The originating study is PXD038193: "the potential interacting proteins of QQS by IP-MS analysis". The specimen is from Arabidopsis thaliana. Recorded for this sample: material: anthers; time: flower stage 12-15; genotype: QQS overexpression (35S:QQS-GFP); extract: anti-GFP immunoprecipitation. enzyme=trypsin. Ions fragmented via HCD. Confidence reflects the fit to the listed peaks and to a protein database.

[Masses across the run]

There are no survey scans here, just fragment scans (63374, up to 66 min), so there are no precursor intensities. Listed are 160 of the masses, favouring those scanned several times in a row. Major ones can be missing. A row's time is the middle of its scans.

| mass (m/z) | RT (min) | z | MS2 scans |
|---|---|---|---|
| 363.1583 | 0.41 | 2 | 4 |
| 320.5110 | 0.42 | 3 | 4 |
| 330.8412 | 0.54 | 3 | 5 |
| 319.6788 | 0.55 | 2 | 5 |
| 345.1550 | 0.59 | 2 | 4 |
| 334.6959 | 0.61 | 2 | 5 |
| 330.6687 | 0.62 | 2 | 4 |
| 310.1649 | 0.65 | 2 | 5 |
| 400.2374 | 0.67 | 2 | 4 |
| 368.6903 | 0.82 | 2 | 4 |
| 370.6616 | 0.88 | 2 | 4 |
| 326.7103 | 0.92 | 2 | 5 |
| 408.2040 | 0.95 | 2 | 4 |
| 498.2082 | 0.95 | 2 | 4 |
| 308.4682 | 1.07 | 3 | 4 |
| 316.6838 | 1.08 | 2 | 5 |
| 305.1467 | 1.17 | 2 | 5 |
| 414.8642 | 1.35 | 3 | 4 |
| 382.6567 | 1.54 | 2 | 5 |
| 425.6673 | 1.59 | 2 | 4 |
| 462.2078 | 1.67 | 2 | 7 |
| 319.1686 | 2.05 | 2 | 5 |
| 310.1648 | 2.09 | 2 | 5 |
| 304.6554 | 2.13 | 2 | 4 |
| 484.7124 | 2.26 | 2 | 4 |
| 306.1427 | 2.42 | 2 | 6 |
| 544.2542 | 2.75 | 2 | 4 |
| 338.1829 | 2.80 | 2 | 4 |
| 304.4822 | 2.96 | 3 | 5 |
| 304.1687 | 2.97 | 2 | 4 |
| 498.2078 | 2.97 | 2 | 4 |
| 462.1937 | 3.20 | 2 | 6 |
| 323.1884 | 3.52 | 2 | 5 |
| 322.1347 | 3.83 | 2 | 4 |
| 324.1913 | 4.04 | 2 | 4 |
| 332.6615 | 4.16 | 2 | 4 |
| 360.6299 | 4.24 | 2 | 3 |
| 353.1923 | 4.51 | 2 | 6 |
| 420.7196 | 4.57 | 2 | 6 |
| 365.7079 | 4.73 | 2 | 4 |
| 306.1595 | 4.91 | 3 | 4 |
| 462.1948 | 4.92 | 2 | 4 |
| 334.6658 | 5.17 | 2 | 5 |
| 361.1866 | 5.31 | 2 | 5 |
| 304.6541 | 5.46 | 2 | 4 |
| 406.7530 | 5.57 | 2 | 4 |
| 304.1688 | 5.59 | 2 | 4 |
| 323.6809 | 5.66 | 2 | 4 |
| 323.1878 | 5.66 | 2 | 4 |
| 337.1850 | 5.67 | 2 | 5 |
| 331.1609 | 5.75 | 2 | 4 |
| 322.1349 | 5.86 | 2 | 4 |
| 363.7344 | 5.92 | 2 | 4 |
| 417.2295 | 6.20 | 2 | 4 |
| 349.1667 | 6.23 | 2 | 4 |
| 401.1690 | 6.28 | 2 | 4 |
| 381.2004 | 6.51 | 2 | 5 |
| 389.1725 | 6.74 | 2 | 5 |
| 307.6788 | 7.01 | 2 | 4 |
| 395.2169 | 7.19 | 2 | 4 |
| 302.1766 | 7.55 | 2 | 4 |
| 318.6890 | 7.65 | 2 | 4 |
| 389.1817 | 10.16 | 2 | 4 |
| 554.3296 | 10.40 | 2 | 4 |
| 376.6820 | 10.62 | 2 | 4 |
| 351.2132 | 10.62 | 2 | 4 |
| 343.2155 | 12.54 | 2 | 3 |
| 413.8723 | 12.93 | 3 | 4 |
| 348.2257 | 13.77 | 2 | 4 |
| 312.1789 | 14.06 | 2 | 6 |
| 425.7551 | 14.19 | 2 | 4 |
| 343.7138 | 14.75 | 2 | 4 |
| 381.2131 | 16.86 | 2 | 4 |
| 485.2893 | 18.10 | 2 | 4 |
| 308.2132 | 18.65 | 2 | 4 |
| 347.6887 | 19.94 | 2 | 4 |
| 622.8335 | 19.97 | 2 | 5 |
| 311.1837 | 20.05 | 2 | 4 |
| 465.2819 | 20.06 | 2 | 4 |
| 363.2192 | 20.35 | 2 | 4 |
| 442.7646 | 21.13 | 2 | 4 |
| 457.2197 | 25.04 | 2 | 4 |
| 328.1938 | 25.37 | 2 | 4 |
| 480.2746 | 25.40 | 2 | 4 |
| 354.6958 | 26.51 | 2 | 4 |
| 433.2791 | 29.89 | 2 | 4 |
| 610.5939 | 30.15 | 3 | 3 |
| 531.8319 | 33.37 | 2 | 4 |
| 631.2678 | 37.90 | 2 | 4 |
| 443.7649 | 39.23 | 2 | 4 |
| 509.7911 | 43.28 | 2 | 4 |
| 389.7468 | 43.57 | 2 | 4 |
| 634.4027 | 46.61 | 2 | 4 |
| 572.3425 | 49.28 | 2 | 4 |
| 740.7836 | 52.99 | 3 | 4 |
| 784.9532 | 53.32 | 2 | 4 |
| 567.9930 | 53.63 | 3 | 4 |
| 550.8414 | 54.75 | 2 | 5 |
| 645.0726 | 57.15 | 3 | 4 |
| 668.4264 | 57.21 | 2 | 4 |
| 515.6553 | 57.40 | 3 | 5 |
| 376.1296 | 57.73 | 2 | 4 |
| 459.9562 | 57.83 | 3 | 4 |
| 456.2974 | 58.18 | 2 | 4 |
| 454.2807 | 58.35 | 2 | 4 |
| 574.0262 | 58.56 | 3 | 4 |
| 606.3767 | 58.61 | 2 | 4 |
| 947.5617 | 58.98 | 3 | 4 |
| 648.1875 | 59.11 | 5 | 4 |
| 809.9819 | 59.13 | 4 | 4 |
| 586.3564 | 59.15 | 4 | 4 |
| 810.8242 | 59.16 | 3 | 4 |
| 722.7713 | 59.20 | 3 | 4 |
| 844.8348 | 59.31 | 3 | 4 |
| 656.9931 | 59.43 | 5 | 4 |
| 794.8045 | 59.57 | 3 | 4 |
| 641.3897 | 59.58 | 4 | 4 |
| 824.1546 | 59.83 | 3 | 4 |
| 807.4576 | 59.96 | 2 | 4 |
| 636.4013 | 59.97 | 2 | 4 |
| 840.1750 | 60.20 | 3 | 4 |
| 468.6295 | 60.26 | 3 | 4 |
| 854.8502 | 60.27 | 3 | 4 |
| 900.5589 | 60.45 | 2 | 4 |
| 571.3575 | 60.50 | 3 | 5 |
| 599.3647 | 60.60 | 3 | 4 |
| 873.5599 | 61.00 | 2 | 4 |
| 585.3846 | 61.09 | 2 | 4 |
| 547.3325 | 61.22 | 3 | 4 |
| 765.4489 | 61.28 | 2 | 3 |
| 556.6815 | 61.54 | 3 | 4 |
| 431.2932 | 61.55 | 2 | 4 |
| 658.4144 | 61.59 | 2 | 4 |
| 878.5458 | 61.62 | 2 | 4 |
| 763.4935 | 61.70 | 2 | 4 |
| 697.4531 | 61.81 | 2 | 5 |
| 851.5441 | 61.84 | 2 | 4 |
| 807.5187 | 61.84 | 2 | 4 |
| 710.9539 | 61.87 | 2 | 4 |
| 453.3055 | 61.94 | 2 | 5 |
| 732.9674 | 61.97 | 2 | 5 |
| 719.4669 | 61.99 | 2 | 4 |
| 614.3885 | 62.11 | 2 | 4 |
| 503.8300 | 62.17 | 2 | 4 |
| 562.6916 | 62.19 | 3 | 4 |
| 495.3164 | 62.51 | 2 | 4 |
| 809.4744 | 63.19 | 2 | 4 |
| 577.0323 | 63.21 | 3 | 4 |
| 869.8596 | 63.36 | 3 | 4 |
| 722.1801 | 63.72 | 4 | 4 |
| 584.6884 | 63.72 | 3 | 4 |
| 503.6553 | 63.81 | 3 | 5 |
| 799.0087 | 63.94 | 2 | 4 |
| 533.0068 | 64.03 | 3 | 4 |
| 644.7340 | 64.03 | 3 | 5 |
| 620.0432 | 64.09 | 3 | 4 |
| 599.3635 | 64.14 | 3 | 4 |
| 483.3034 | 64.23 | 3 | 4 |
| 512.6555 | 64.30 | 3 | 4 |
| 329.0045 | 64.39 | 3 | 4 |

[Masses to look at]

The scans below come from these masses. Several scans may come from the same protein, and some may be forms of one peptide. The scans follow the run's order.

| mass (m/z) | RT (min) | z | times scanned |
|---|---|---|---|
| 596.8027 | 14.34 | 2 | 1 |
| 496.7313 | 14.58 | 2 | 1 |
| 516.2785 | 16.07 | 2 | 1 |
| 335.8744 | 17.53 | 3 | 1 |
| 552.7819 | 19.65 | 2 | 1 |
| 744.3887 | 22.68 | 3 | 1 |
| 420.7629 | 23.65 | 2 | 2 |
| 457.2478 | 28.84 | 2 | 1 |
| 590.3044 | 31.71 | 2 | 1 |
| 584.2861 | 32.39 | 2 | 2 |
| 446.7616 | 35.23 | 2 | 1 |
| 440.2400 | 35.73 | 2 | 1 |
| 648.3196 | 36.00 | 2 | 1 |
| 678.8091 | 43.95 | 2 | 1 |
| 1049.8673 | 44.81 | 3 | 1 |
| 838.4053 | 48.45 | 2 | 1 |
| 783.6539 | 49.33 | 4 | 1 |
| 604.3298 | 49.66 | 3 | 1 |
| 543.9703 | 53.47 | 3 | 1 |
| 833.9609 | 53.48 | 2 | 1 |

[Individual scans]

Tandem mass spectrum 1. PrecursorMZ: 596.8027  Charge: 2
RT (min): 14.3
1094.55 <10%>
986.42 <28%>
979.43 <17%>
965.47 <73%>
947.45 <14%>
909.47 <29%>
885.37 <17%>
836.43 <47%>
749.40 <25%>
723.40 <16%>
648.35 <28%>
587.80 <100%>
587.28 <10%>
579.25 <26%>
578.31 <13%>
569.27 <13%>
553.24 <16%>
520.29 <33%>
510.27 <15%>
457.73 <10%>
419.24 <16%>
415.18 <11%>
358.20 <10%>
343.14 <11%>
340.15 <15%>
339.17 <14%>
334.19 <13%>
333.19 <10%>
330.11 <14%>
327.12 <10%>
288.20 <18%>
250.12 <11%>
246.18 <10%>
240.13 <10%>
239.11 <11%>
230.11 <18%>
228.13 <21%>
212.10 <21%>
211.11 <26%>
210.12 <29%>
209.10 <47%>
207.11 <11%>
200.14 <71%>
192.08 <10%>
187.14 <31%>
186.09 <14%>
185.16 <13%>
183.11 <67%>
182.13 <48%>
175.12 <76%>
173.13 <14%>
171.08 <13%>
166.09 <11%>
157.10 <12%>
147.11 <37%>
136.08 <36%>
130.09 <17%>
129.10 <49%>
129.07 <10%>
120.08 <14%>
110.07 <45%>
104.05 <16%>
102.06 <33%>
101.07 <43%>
Assignment: QVESTQTMIR
Assignment confidence: confident
Source protein: DExH-box ATP-dependent RNA helicase DExH14 (BRR2C, Q9FNQ1)
Annotated peaks: a1+ 101.07, imm. E 102.06, imm. M 104.05, y1+ 175.12, a2+ 200.14, b2-H2O+ 210.12, b2-NH3+ 211.11, internal-TQ-H2O 212.10, b2+ 228.13, internal-TQ 230.11, y2+ 288.20, b3-H2O+ 339.17, b3-NH3+ 340.15, y3+ 419.24, y4+ 520.29, prec-H2O++ 587.80, y5+ 648.35, y6+ 749.40, y7+ 836.43, y8-H2O+ 947.45, y8+ 965.47

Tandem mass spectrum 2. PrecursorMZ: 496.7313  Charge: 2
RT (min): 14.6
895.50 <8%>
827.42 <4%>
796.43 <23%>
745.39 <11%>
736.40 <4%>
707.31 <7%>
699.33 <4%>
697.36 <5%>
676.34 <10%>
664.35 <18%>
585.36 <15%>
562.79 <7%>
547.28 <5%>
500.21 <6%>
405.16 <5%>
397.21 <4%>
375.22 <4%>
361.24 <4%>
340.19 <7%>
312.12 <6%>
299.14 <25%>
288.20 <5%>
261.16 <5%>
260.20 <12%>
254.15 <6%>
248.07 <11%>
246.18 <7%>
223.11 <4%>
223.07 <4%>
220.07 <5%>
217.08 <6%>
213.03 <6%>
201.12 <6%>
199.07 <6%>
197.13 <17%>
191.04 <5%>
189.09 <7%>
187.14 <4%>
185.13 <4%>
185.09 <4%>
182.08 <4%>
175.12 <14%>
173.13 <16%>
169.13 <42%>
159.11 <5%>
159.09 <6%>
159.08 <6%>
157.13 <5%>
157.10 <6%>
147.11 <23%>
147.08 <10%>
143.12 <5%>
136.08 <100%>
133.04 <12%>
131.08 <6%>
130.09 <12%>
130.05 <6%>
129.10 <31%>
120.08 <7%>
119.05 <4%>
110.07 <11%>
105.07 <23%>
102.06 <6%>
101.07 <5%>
Assignment: SC[Carbamidomethyl]C[Carbamidomethyl]PLEVK
Assignment confidence: leaning
Source protein: DExH-box ATP-dependent RNA helicase DExH14 (BRR2C, Q9FNQ1), if the peptide is right
Annotated peaks: imm. E 102.06, y1-H2O+ 129.10, y1-NH3+ 130.09, imm. C(cam) 133.04, y1+ 147.11, a2+ 220.07, y2+ 246.18, b2+ 248.07, y3+ 375.22, y5+ 585.36, y6+ 745.39

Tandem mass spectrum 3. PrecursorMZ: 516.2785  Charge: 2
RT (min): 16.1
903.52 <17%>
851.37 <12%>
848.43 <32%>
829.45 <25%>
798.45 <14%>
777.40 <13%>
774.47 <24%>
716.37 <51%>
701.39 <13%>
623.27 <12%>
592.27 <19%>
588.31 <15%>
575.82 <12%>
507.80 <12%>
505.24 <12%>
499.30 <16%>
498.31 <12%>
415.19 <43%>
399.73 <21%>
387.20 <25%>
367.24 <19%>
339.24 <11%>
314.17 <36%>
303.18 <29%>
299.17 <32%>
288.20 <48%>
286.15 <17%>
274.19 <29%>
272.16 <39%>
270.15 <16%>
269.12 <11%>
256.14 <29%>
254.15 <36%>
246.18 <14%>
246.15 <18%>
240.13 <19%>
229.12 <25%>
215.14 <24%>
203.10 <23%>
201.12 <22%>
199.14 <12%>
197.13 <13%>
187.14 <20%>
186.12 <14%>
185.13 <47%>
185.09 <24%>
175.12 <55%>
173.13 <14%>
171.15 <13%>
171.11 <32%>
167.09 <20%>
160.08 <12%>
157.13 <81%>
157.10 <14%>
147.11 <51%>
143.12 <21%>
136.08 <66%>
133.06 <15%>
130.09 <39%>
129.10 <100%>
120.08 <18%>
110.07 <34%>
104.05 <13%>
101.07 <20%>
Assignment: TTIGAGLDQR
Assignment confidence: fairly confident
Source protein: V-type proton ATPase subunit a2 (VHA-a2, Q9SJT7)
Annotated peaks: imm. Q 101.07, y1+ 175.12, b2-H2O+ 185.09, b2+ 203.10, y2-NH3+ 286.15, y2+ 303.18, y5+ 588.31, y7+ 716.37, y8+ 829.45

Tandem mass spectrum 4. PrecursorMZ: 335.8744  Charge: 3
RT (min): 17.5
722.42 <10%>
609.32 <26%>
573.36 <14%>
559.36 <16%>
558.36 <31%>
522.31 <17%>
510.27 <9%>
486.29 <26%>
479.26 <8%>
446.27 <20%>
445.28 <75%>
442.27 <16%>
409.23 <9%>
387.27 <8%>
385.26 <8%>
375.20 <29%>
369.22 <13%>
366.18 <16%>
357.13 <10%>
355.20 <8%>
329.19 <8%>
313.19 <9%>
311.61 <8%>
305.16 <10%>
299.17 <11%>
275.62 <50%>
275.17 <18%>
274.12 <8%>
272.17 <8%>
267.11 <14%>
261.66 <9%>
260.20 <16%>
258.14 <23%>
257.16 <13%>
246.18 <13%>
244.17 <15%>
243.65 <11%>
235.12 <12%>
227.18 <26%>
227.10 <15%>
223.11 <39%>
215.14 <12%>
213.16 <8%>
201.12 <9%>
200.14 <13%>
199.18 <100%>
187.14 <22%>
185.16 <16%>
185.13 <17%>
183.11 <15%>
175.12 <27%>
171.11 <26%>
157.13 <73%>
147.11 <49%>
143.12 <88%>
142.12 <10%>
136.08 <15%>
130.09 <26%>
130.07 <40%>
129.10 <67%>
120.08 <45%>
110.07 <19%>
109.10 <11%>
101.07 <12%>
Assignment: AVILVHEPK
Assignment confidence: confident
Source protein: DExH-box ATP-dependent RNA helicase DExH14 (BRR2C, Q9FNQ1)
Annotated peaks: imm. H 110.07, y1-H2O+ 129.10, y1-NH3+ 130.09, a2+ 143.12, y1+ 147.11, b2+ 171.11, y2+ 244.17, y3-H2O+ 355.20, y4+ 510.27, y6+ 722.42

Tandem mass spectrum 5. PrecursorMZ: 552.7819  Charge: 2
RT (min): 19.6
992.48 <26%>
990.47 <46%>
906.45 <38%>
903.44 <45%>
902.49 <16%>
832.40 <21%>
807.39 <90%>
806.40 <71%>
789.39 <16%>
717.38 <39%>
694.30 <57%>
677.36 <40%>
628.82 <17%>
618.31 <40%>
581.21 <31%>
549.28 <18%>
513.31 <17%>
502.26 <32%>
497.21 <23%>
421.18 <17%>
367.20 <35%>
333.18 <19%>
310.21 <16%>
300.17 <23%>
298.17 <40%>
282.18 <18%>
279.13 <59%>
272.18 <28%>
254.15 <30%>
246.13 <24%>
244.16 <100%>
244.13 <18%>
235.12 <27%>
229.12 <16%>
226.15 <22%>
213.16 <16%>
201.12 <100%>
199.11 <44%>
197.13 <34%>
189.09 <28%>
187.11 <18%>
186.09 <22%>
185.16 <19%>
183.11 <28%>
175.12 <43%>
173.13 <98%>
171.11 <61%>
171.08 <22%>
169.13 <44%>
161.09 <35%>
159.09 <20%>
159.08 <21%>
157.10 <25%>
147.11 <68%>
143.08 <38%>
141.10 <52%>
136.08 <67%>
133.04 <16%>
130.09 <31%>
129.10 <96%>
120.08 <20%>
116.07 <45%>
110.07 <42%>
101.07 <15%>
Assignment: TPVLLC[Carbamidomethyl]C[Carbamidomethyl]NK
Assignment confidence: confident
Source protein: Signal recognition particle receptor subunit beta (MSF3.15, A0A1P8AY88)
Annotated peaks: y1-H2O+ 129.10, y1-NH3+ 130.09, imm. C(cam) 133.04, y1+ 147.11, a2+ 171.11, b2+ 199.11, y2-NH3+ 244.13, b3+ 298.17, internal-PVL 310.21, y3+ 421.18, y8++ 502.26, y4+ 581.21, y5+ 694.30, y6+ 807.39, y7+ 906.45

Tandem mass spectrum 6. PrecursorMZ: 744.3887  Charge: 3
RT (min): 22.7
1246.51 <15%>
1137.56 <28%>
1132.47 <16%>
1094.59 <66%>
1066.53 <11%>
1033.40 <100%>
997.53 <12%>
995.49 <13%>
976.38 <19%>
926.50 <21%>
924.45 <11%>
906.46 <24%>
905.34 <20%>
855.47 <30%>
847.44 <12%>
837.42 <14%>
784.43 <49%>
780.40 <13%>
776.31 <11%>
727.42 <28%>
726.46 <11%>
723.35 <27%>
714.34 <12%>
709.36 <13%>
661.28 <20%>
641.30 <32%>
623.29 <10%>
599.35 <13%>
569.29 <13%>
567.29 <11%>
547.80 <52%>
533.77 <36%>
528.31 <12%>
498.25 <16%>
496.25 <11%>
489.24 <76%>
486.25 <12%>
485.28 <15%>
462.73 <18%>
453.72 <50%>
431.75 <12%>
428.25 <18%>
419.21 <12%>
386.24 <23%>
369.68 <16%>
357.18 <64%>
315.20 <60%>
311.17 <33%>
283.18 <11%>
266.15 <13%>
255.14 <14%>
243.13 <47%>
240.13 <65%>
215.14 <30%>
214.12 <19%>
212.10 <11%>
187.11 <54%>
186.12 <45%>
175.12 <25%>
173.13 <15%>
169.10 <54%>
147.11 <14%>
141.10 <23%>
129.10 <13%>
Assignment: VGAGGGGGGAPVSAAAPAAAGGAAAAAPAK
Assignment confidence: confident
Source protein: Large ribosomal subunit protein P1z (RPP1B, O23095)
Annotated peaks: a2+ 129.10, y1+ 147.11, internal-AAA 214.12, internal-AAP 240.13, internal-AAAP 311.17, y3+ 315.20, y4+ 386.24, y6+ 528.31, y14++ 547.80, y7+ 599.35, b10-H2O+ 623.29, b10+ 641.30, y10+ 784.43, b12+ 837.42, y11+ 855.47, b13+ 924.45, y12+ 926.50, b14+ 995.49, y13+ 997.53, b15+ 1066.53, y14+ 1094.59, b16+ 1137.56

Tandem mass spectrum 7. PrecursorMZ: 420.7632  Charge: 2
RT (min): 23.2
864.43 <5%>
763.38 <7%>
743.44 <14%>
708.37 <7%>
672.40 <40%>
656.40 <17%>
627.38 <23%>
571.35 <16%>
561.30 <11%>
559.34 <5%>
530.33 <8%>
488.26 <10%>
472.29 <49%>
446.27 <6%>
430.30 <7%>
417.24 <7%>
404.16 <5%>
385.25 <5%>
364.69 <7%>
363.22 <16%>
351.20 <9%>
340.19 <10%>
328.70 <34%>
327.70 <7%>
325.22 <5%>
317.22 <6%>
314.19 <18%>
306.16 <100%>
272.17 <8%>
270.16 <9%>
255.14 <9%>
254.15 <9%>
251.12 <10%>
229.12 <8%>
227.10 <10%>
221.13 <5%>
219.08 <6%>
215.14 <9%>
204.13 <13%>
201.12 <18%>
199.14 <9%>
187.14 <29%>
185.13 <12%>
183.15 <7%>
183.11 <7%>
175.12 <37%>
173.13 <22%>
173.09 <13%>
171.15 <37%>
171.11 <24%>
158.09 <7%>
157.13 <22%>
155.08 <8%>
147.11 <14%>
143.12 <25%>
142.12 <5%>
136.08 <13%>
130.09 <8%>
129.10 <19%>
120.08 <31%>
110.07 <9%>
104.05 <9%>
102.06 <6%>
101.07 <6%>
Assignment: IAPEILGK
Assignment confidence: fairly confident
Source protein: Photosystem I chlorophyll a/b-binding protein 3-1, chloroplastic (LHCA3, Q9SY97)
Annotated peaks: imm. E 102.06, y1-H2O+ 129.10, y1-NH3+ 130.09, y1+ 147.11, a2+ 157.13, b2+ 185.13, y2+ 204.13, y3+ 317.22, y6++ 328.70, y4+ 430.30, y5+ 559.34, y6+ 656.40

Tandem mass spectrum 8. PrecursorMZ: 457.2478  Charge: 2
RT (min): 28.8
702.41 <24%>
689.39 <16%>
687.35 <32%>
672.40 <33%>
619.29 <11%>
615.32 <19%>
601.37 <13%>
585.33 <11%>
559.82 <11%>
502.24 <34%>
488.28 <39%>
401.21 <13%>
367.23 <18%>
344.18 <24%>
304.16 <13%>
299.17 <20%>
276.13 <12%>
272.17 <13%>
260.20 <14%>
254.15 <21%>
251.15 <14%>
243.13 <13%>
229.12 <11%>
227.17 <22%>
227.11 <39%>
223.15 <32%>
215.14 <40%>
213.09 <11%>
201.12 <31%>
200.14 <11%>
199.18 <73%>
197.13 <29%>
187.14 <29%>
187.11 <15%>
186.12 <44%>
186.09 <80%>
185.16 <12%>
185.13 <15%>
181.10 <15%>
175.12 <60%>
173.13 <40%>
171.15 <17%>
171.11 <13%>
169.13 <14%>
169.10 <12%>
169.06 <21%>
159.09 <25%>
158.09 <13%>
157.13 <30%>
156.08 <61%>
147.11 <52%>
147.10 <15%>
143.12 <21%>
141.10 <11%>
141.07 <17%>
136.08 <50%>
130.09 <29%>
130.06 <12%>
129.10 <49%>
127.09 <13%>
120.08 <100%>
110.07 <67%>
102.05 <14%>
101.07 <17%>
Assignment: ANLLFQAH
Assignment confidence: fairly confident
Source protein: DExH-box ATP-dependent RNA helicase DExH14 (BRR2C, Q9FNQ1)
Annotated peaks: imm. Q 101.07, imm. H 110.07, imm. F 120.08, y1+ 156.08, a2+ 158.09, b2-NH3+ 169.06, b2+ 186.09, y2+ 227.11, b3+ 299.17, internal-NLLF 488.28, y4+ 502.24, y5+ 615.32

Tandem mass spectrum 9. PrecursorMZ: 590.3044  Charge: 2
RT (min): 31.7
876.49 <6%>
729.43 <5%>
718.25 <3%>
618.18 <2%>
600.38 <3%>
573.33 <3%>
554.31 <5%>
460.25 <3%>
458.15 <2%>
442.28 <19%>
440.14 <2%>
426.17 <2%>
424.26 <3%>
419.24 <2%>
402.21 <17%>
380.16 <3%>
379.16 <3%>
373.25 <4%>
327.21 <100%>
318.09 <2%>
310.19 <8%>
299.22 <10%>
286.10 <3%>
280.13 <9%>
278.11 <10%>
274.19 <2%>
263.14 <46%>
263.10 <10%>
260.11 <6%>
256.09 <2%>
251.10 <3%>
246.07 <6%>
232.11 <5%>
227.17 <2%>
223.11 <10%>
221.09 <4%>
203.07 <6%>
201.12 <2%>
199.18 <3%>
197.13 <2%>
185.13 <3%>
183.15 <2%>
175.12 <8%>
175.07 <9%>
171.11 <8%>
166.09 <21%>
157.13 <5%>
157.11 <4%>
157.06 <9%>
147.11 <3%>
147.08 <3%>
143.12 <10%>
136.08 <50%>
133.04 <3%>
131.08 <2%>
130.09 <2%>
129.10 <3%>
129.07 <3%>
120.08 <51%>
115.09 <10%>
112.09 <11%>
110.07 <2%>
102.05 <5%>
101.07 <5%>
Assignment: SSEFENIVVR
Assignment confidence: fairly confident
Source protein: DExH-box ATP-dependent RNA helicase DExH14 (BRR2C, Q9FNQ1)
Annotated peaks: imm. E 102.05, imm. R-NH3 112.09, imm. F 120.08, a2+ 147.08, b2-H2O+ 157.06, y1-H2O+ 157.11, b2+ 175.07, y1+ 175.12, y2+ 274.19, b3-H2O+ 286.10, y3+ 373.25, y5+ 600.38, y6+ 729.43, y7+ 876.49

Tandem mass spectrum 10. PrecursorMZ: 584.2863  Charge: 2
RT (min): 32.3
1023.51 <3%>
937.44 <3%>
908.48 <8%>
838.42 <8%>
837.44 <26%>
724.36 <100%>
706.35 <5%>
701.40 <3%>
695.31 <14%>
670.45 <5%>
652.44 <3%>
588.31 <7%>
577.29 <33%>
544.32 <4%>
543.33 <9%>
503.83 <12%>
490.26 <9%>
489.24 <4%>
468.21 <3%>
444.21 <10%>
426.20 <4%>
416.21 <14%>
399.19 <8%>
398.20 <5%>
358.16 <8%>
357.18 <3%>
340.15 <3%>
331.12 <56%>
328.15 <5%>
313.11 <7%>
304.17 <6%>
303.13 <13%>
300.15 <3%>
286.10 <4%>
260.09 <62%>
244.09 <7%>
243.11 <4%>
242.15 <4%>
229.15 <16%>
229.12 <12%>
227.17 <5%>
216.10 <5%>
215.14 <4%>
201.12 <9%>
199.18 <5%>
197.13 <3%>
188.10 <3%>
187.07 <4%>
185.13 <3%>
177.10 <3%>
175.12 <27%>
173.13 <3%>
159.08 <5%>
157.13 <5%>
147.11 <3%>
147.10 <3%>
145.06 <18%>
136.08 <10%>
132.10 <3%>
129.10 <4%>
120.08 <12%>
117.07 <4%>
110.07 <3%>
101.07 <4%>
Assignment: SGDAIFSSIDR
Assignment confidence: confident
Source protein: Trafficking protein particle complex subunit (At5g54750, A0A178UUA0)
Annotated peaks: a2+ 117.07, imm. F 120.08, b2+ 145.06, internal-AI-CO 157.13, internal-DA-CO 159.08, internal-SI-CO 173.13, y1+ 175.12, internal-AI 185.13, internal-DA 187.07, internal-SI 201.12, internal-ID 229.12, internal-GDA 244.09, b3+ 260.09, internal-DAI 300.15, a4+ 303.13, b4-H2O+ 313.11, b4+ 331.12, internal-GDAI 357.18, a5+ 416.21, b5-H2O+ 426.20, b5+ 444.21, y4+ 490.26, y5+ 577.29, y6-H2O+ 706.35, y6+ 724.36, y7+ 837.44, y8+ 908.48, y9+ 1023.51

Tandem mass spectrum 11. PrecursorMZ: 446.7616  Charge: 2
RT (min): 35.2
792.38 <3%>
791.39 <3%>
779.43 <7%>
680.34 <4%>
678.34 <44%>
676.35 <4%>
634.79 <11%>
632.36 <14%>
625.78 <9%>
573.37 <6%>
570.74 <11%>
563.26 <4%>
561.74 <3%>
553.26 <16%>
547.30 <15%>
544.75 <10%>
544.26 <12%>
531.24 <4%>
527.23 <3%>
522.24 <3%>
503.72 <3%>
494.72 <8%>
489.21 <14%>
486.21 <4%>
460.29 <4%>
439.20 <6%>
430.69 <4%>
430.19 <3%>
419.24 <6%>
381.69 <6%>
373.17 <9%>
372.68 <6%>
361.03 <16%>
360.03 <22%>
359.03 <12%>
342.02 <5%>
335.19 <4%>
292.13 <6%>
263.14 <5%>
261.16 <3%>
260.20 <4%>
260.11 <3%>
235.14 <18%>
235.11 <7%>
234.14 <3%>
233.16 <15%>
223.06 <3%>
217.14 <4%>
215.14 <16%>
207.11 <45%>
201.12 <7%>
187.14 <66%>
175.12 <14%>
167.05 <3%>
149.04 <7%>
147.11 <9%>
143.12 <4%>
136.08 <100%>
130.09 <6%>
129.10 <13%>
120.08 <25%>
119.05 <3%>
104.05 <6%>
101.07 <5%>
Assignment: LFSDGLLK
Assignment confidence: fairly confident
Source protein: DExH-box ATP-dependent RNA helicase DExH14 (BRR2C, Q9FNQ1)
Annotated peaks: imm. F 120.08, y1-H2O+ 129.10, y1-NH3+ 130.09, y1+ 147.11, a2+ 233.16, y2+ 260.20, b2+ 261.16, y6+ 632.36, y7+ 779.43

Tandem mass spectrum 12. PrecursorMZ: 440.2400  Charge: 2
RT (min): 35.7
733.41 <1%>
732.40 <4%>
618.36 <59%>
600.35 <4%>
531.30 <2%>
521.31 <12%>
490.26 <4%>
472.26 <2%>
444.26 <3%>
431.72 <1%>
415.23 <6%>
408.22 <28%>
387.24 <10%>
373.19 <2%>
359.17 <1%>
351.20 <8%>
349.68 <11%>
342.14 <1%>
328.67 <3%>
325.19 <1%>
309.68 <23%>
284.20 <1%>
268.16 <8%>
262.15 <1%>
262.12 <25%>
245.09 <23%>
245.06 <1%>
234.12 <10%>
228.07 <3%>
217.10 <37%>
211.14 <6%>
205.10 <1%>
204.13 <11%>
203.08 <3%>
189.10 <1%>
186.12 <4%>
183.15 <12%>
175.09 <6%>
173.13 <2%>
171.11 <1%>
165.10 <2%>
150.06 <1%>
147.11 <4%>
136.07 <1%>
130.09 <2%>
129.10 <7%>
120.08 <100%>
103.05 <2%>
Assignment: FNPLGFGK
Assignment confidence: confident
Source protein: Photosystem I chlorophyll a/b-binding protein 3-1, chloroplastic (LHCA3, Q9SY97)
Annotated peaks: imm. F 120.08, y1-H2O+ 129.10, y1-NH3+ 130.09, y1+ 147.11, internal-LG 171.11, internal-PL-CO 183.15, y2-H2O+ 186.12, y2+ 204.13, internal-GF 205.10, internal-PL 211.14, a2+ 234.12, b2-NH3+ 245.09, b2+ 262.12, internal-PLG 268.16, y6++ 309.68, internal-NPL 325.19, b3-NH3+ 342.14, y3+ 351.20, b3+ 359.17, y4+ 408.22, internal-PLGF 415.23, prec-NH3++ 431.72, a4+ 444.26, b4+ 472.26, y5+ 521.31, y6+ 618.36, y7+ 732.40

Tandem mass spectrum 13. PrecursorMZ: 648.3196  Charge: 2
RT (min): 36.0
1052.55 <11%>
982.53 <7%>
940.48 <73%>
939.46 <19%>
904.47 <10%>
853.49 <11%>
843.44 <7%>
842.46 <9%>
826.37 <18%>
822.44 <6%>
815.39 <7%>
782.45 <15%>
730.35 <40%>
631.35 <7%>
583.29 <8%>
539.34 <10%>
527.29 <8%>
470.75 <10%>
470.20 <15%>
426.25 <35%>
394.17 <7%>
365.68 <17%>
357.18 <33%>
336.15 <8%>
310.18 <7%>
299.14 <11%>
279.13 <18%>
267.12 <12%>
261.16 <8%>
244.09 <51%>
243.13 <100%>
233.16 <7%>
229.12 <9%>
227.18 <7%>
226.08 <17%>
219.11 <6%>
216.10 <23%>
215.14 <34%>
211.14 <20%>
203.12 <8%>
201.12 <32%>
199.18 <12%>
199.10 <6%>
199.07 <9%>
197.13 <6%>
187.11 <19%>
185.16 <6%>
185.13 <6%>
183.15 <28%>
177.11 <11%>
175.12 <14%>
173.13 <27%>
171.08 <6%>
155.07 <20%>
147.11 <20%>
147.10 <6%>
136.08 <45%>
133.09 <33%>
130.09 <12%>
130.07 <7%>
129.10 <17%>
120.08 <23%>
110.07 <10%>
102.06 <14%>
Assignment: NELLNEIC[Carbamidomethyl]YK
Assignment confidence: confident
Source protein: DExH-box ATP-dependent RNA helicase DExH14 (BRR2C, Q9FNQ1)
Annotated peaks: imm. E 102.06, y1-H2O+ 129.10, y1-NH3+ 130.09, imm. Y 136.08, y1+ 147.11, a2+ 216.10, b2-H2O+ 226.08, b2+ 244.09, y2+ 310.18, b3+ 357.18, y3+ 470.20, y4+ 583.29, y6+ 826.37, y7+ 939.46, y8+ 1052.55

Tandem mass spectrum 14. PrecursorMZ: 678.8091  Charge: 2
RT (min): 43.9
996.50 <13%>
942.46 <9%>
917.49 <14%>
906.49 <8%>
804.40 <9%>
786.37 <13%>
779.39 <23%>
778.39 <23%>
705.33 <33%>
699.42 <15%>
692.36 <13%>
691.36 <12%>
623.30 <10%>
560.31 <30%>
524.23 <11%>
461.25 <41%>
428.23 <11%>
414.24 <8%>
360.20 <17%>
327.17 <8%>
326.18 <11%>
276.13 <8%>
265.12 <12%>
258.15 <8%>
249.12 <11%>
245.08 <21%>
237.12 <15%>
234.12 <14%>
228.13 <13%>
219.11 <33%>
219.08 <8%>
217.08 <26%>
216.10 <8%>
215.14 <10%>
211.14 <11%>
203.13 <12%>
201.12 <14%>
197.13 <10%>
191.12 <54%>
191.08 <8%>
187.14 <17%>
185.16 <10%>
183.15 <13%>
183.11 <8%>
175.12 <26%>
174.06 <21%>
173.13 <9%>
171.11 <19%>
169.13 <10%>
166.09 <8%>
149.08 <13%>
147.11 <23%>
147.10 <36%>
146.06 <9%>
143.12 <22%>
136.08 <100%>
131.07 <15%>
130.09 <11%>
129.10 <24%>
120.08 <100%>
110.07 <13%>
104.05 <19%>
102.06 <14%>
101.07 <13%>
Assignment: DEDPLYVFDDK picked at isotope +1
Assignment confidence: fairly confident
Source protein: Lysine-specific demethylase JMJ21 (JMJ21, Q9M9E8)
Annotated peaks: imm. E 102.06, imm. F 120.08, y1-H2O+ 129.10, y1-NH3+ 130.09, imm. Y 136.08, y1+ 147.11, a2+ 217.08, b2+ 245.08, y4+ 524.23, y5+ 623.30, y6+ 786.37, y8+ 996.50

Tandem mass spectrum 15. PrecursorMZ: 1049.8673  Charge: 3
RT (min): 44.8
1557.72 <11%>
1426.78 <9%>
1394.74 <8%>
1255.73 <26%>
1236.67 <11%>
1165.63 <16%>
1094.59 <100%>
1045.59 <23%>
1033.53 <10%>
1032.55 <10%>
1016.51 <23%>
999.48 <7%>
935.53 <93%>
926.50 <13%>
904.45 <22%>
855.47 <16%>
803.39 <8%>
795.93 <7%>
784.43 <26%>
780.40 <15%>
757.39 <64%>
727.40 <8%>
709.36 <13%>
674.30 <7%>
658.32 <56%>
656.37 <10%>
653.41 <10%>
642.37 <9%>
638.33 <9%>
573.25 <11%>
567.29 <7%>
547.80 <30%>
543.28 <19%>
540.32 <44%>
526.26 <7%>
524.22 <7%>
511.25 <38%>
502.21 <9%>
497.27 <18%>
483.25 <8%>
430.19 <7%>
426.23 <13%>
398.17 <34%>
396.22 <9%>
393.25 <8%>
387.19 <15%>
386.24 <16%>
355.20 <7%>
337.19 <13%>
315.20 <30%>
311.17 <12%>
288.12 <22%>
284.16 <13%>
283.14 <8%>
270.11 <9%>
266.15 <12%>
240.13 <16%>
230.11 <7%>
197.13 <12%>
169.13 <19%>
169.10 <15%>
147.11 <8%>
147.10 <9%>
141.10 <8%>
Relative to scan 6, the neutral mass is about 916.44 Da heavier. Recurring here: scan 6's y1+, y3+, y4+, y10+, y11+, y12+, y14+ and y14++. Moved by the same mass: scan 6's b10+ to 1557.72 (b18+ here).
Assignment: NVTDLIM[Oxidation]NVGAGGGGGGAPVSAAAPAAAGGAAAAAPAK
Assignment confidence: fairly confident
Source protein: Large ribosomal subunit protein P1z (RPP1B, O23095)
Annotated peaks: y1+ 147.11, internal-SAA 230.11, internal-AAP 240.13, internal-PVS-H2O 266.15, internal-GGAP 283.14, internal-PVS 284.16, internal-AAAP 311.17, y3+ 315.20, internal-APVS 355.20, y4+ 386.24, internal-PVSAA 426.23, b4+ 430.19, internal-PVSAAA 497.27, b5-NH3+ 526.26, b5+ 543.28, y14++ 547.80, b6+ 656.37, y9+ 727.40, y10+ 784.43, y20++ 795.93, b7+ 803.39, y11+ 855.47, y12+ 926.50, b9-NH3+ 999.48, b9+ 1016.51, y14+ 1094.59, y15+ 1165.63, y16+ 1236.67, y18+ 1394.74, b18+ 1557.72

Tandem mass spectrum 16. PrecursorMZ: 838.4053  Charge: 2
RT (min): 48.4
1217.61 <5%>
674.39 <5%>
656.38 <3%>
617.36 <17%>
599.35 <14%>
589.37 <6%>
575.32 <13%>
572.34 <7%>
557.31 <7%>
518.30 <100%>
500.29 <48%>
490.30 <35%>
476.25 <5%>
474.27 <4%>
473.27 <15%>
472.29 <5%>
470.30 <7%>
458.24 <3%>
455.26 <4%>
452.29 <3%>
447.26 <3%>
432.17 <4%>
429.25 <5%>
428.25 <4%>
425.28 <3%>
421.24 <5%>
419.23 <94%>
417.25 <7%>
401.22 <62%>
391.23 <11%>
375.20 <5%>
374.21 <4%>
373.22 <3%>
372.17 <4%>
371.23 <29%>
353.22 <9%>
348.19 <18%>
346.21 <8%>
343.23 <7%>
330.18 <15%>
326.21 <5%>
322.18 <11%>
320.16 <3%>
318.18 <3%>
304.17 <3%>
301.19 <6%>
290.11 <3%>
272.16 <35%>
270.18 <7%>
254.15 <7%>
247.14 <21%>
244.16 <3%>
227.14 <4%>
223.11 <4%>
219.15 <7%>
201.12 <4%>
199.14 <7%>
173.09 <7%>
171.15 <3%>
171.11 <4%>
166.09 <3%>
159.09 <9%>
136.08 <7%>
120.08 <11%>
Assignment: NAWSPAWTLQSVC[Carbamidomethyl]R
Assignment confidence: tentative
Source protein: Protein PEROXIN-4 (PEX4, Q8LGF7), if the peptide is right
Annotated peaks: imm. W 159.09, b3+ 372.17, y10+ 1217.61

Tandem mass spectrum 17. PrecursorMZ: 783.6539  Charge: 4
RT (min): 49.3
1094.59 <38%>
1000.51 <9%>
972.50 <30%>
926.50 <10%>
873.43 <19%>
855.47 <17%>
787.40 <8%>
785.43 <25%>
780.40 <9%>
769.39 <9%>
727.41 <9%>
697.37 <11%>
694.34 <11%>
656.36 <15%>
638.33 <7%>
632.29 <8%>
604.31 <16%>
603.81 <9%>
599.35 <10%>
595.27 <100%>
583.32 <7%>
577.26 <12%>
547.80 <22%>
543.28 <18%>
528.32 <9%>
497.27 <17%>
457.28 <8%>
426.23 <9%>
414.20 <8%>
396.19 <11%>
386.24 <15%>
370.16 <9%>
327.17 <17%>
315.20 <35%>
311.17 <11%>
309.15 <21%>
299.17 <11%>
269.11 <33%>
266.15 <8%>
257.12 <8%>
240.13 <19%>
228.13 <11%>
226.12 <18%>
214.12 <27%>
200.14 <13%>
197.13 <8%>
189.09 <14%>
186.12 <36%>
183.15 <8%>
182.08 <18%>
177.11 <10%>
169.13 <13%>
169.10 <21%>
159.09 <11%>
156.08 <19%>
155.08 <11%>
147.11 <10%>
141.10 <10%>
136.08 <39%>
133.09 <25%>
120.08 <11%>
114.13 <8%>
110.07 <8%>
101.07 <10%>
Against scan 15, the neutral mass is about 15.99 Da lighter. The peaks in common include that scan's y1+, y3+, y4+, y9+, y11+, y12+, y14+ and y14++. Shifted by that mass: that scan's b7+ to 787.40, b9+ to 1000.51.
Assignment: NVTDLIMNVGAGGGGGGAPVSAAAPAAAGGAAAAAPAK
Assignment confidence: fairly confident
Source protein: Large ribosomal subunit protein P1z (RPP1B, O23095)
Annotated peaks: y1+ 147.11, a2+ 186.12, y2-H2O+ 200.14, b2+ 214.12, internal-GAP 226.12, internal-VGA 228.13, internal-AAP 240.13, internal-AAGG 257.12, internal-AAAP 311.17, y3+ 315.20, y4+ 386.24, internal-PVSAA 426.23, y5+ 457.28, internal-PVSAAA 497.27, y6+ 528.32, b5+ 543.28, y14++ 547.80, y15++ 583.32, y7+ 599.35, b6+ 656.36, y9+ 727.41, b7-H2O+ 769.39, b7+ 787.40, y11+ 855.47, y12+ 926.50, b9+ 1000.51, y14+ 1094.59

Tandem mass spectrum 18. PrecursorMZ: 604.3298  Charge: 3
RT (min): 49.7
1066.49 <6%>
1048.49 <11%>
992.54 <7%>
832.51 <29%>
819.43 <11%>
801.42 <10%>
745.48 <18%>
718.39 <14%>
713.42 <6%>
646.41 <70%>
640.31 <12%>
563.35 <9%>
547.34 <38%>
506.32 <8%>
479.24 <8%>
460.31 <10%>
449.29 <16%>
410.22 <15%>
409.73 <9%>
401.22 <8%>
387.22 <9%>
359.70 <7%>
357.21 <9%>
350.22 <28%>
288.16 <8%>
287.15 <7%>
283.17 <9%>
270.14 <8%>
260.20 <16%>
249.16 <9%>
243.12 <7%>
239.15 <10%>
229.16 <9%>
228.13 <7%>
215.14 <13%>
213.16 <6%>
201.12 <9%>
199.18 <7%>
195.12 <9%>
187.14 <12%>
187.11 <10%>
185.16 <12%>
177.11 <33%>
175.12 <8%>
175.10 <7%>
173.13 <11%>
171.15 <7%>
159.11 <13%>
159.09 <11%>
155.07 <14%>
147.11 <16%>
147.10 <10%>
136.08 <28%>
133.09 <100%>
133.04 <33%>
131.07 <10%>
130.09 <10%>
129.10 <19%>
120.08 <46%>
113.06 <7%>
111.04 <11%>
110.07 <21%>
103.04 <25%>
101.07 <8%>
Assignment: VLHVGPDTC[Carbamidomethyl]SVVSSLLK
Assignment confidence: confident
Source protein: Probable pectin methylesterase CGR2 (CGR2, Q9M2Y6)
Annotated peaks: imm. H 110.07, y1-H2O+ 129.10, y1-NH3+ 130.09, imm. C(cam) 133.04, y1+ 147.11, internal-SV-CO 159.11, internal-SL-CO 173.13, a2+ 185.16, internal-SV 187.11, y3++ 187.14, internal-SL 201.12, b2+ 213.16, y2+ 260.20, internal-SSL-H2O 270.14, internal-SSL 288.16, b3+ 350.22, b7++ 359.70, internal-VSSL 387.22, b8++ 410.22, b4+ 449.29, y4+ 460.31, y5+ 547.34, y6+ 646.41, b7+ 718.39, y7+ 745.48, b8-H2O+ 801.42, b8+ 819.43, y8+ 832.51, y9+ 992.54, b10-H2O+ 1048.49, b10+ 1066.49

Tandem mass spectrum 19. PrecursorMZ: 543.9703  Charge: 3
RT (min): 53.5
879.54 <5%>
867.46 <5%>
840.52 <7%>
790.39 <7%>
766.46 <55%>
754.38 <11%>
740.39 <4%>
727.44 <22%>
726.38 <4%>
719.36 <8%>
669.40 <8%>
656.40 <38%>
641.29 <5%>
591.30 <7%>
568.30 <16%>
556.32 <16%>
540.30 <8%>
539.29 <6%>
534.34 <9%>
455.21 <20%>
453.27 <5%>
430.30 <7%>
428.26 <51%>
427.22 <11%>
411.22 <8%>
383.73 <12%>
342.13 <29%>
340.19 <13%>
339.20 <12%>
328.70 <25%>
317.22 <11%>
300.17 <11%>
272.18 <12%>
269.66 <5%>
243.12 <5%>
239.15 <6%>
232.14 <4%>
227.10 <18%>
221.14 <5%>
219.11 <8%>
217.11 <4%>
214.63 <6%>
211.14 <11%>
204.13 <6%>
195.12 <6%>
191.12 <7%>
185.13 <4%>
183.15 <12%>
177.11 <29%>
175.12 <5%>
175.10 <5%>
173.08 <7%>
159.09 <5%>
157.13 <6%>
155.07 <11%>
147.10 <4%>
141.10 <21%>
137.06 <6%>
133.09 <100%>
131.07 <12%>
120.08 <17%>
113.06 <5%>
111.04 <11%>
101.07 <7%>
Compared with scan 7, this peptide measures about 789.38 Da heavier. Shared peaks include that scan's y2+, y3+, y4+, y6+ and y6++.
Assignment: FAMLGAAGAIAPEILGK
Assignment confidence: confident
Source protein: Photosystem I chlorophyll a/b-binding protein 3-1, chloroplastic (LHCA3, Q9SY97)
Annotated peaks: imm. F 120.08, a2+ 191.12, y2+ 204.13, b2+ 219.11, y3+ 317.22, y6++ 328.70, internal-PEI 340.19, internal-IAPE 411.22, y4+ 430.30, internal-PEIL 453.27, b6+ 591.30, y6+ 656.40, b8+ 719.36, y7+ 727.44, b9+ 790.39, y8+ 840.52

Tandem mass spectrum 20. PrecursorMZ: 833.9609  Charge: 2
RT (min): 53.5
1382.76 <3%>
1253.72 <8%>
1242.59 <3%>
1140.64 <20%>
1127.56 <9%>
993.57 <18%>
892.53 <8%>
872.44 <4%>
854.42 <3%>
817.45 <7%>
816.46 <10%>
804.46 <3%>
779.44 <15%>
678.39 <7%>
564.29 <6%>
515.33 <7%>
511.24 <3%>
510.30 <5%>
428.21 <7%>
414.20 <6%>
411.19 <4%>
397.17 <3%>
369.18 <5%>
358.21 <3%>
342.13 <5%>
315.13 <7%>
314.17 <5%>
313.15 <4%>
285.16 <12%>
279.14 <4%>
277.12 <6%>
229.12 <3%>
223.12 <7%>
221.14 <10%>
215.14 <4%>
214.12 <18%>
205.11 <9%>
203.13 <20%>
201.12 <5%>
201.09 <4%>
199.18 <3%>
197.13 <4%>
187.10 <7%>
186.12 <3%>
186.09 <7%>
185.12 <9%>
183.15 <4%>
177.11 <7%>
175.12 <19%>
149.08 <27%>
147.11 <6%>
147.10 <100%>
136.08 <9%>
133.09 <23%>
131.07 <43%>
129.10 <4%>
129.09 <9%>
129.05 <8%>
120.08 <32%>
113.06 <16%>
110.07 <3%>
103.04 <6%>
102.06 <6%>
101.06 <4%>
Assignment: VNAELFTLTYGAIVR
Assignment confidence: confident
Source protein: Trafficking protein particle complex subunit (At5g54750, A0A178UUA0)
Annotated peaks: imm. E 102.06, imm. F 120.08, imm. Y 136.08, y1+ 175.12, a2+ 186.12, b2+ 214.12, b3+ 285.16, internal-AEL 314.17, internal-NAE 315.13, b4+ 414.20, internal-NAEL 428.21, y5+ 515.33, y6+ 678.39, y7+ 779.44, y8+ 892.53, y9+ 993.57, y10+ 1140.64, y11+ 1253.72, y12+ 1382.76

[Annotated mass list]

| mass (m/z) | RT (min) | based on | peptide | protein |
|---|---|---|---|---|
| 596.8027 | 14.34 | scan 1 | QVESTQTMIR | BRR2C |
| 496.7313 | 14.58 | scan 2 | SC[Carbamidomethyl]C[Carbamidomethyl]PLEVK (uncertain) | BRR2C, if the peptide is right |
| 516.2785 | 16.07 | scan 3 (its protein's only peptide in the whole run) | TTIGAGLDQR | VHA-a2 (rests on one peptide) |
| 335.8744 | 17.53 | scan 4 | AVILVHEPK | BRR2C |
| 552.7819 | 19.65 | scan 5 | TPVLLC[Carbamidomethyl]C[Carbamidomethyl]NK | MSF3.15 |
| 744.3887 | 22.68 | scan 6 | VGAGGGGGGAPVSAAAPAAAGGAAAAAPAK | RPP1B |
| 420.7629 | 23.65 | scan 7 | IAPEILGK | LHCA3 |
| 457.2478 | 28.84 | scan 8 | ANLLFQAH | BRR2C |
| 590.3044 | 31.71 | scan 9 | SSEFENIVVR | BRR2C |
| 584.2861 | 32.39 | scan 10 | SGDAIFSSIDR | Trafficking protein particle complex subunit (A0A178UUA0) |
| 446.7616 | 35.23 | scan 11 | LFSDGLLK | BRR2C |
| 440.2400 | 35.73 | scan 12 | FNPLGFGK | LHCA3 |
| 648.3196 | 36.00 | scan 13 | NELLNEIC[Carbamidomethyl]YK | BRR2C |
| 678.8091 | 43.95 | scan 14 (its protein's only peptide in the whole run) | DEDPLYVFDDK picked at isotope +1 | JMJ21 (rests on one peptide) |
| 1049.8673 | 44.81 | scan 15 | NVTDLIM[Oxidation]NVGAGGGGGGAPVSAAAPAAAGGAAAAAPAK | RPP1B |
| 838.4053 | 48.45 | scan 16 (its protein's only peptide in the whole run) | NAWSPAWTLQSVC[Carbamidomethyl]R (uncertain) | PEX4, if the peptide is right (rests on one peptide) |
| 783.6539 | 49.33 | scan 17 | NVTDLIMNVGAGGGGGGAPVSAAAPAAAGGAAAAAPAK | RPP1B |
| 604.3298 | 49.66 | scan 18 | VLHVGPDTC[Carbamidomethyl]SVVSSLLK | CGR2 |
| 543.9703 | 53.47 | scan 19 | FAMLGAAGAIAPEILGK | LHCA3 |
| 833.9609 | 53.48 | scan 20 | VNAELFTLTYGAIVR | Trafficking protein particle complex subunit (A0A178UUA0) |

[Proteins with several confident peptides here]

- Scans 1, 4, 8, 9, 11 and 13: 6 peptides of DExH-box ATP-dependent RNA helicase DExH14 (BRR2C, Q9FNQ1). These scans cover residues 664-673, 727-736, 827-834, 1048-1057, 1730-1738 and 1918-1925 of its 2157 residues. Scan 2 may belong here too.
- Scans 6, 15 and 17: 2 peptides of Large ribosomal subunit protein P1z (RPP1B, O23095). These scans cover residues 55-92 of its 113 residues.
- Scans 7, 12 and 19: 3 peptides of Photosystem I chlorophyll a/b-binding protein 3-1, chloroplastic (LHCA3, Q9SY97). These scans cover residues 106-122 and 206-213 of its 273 residues.
- Scans 10 and 20: 2 peptides of Trafficking protein particle complex subunit (At5g54750, A0A178UUA0). These scans cover residues 8-33 of its 186 residues.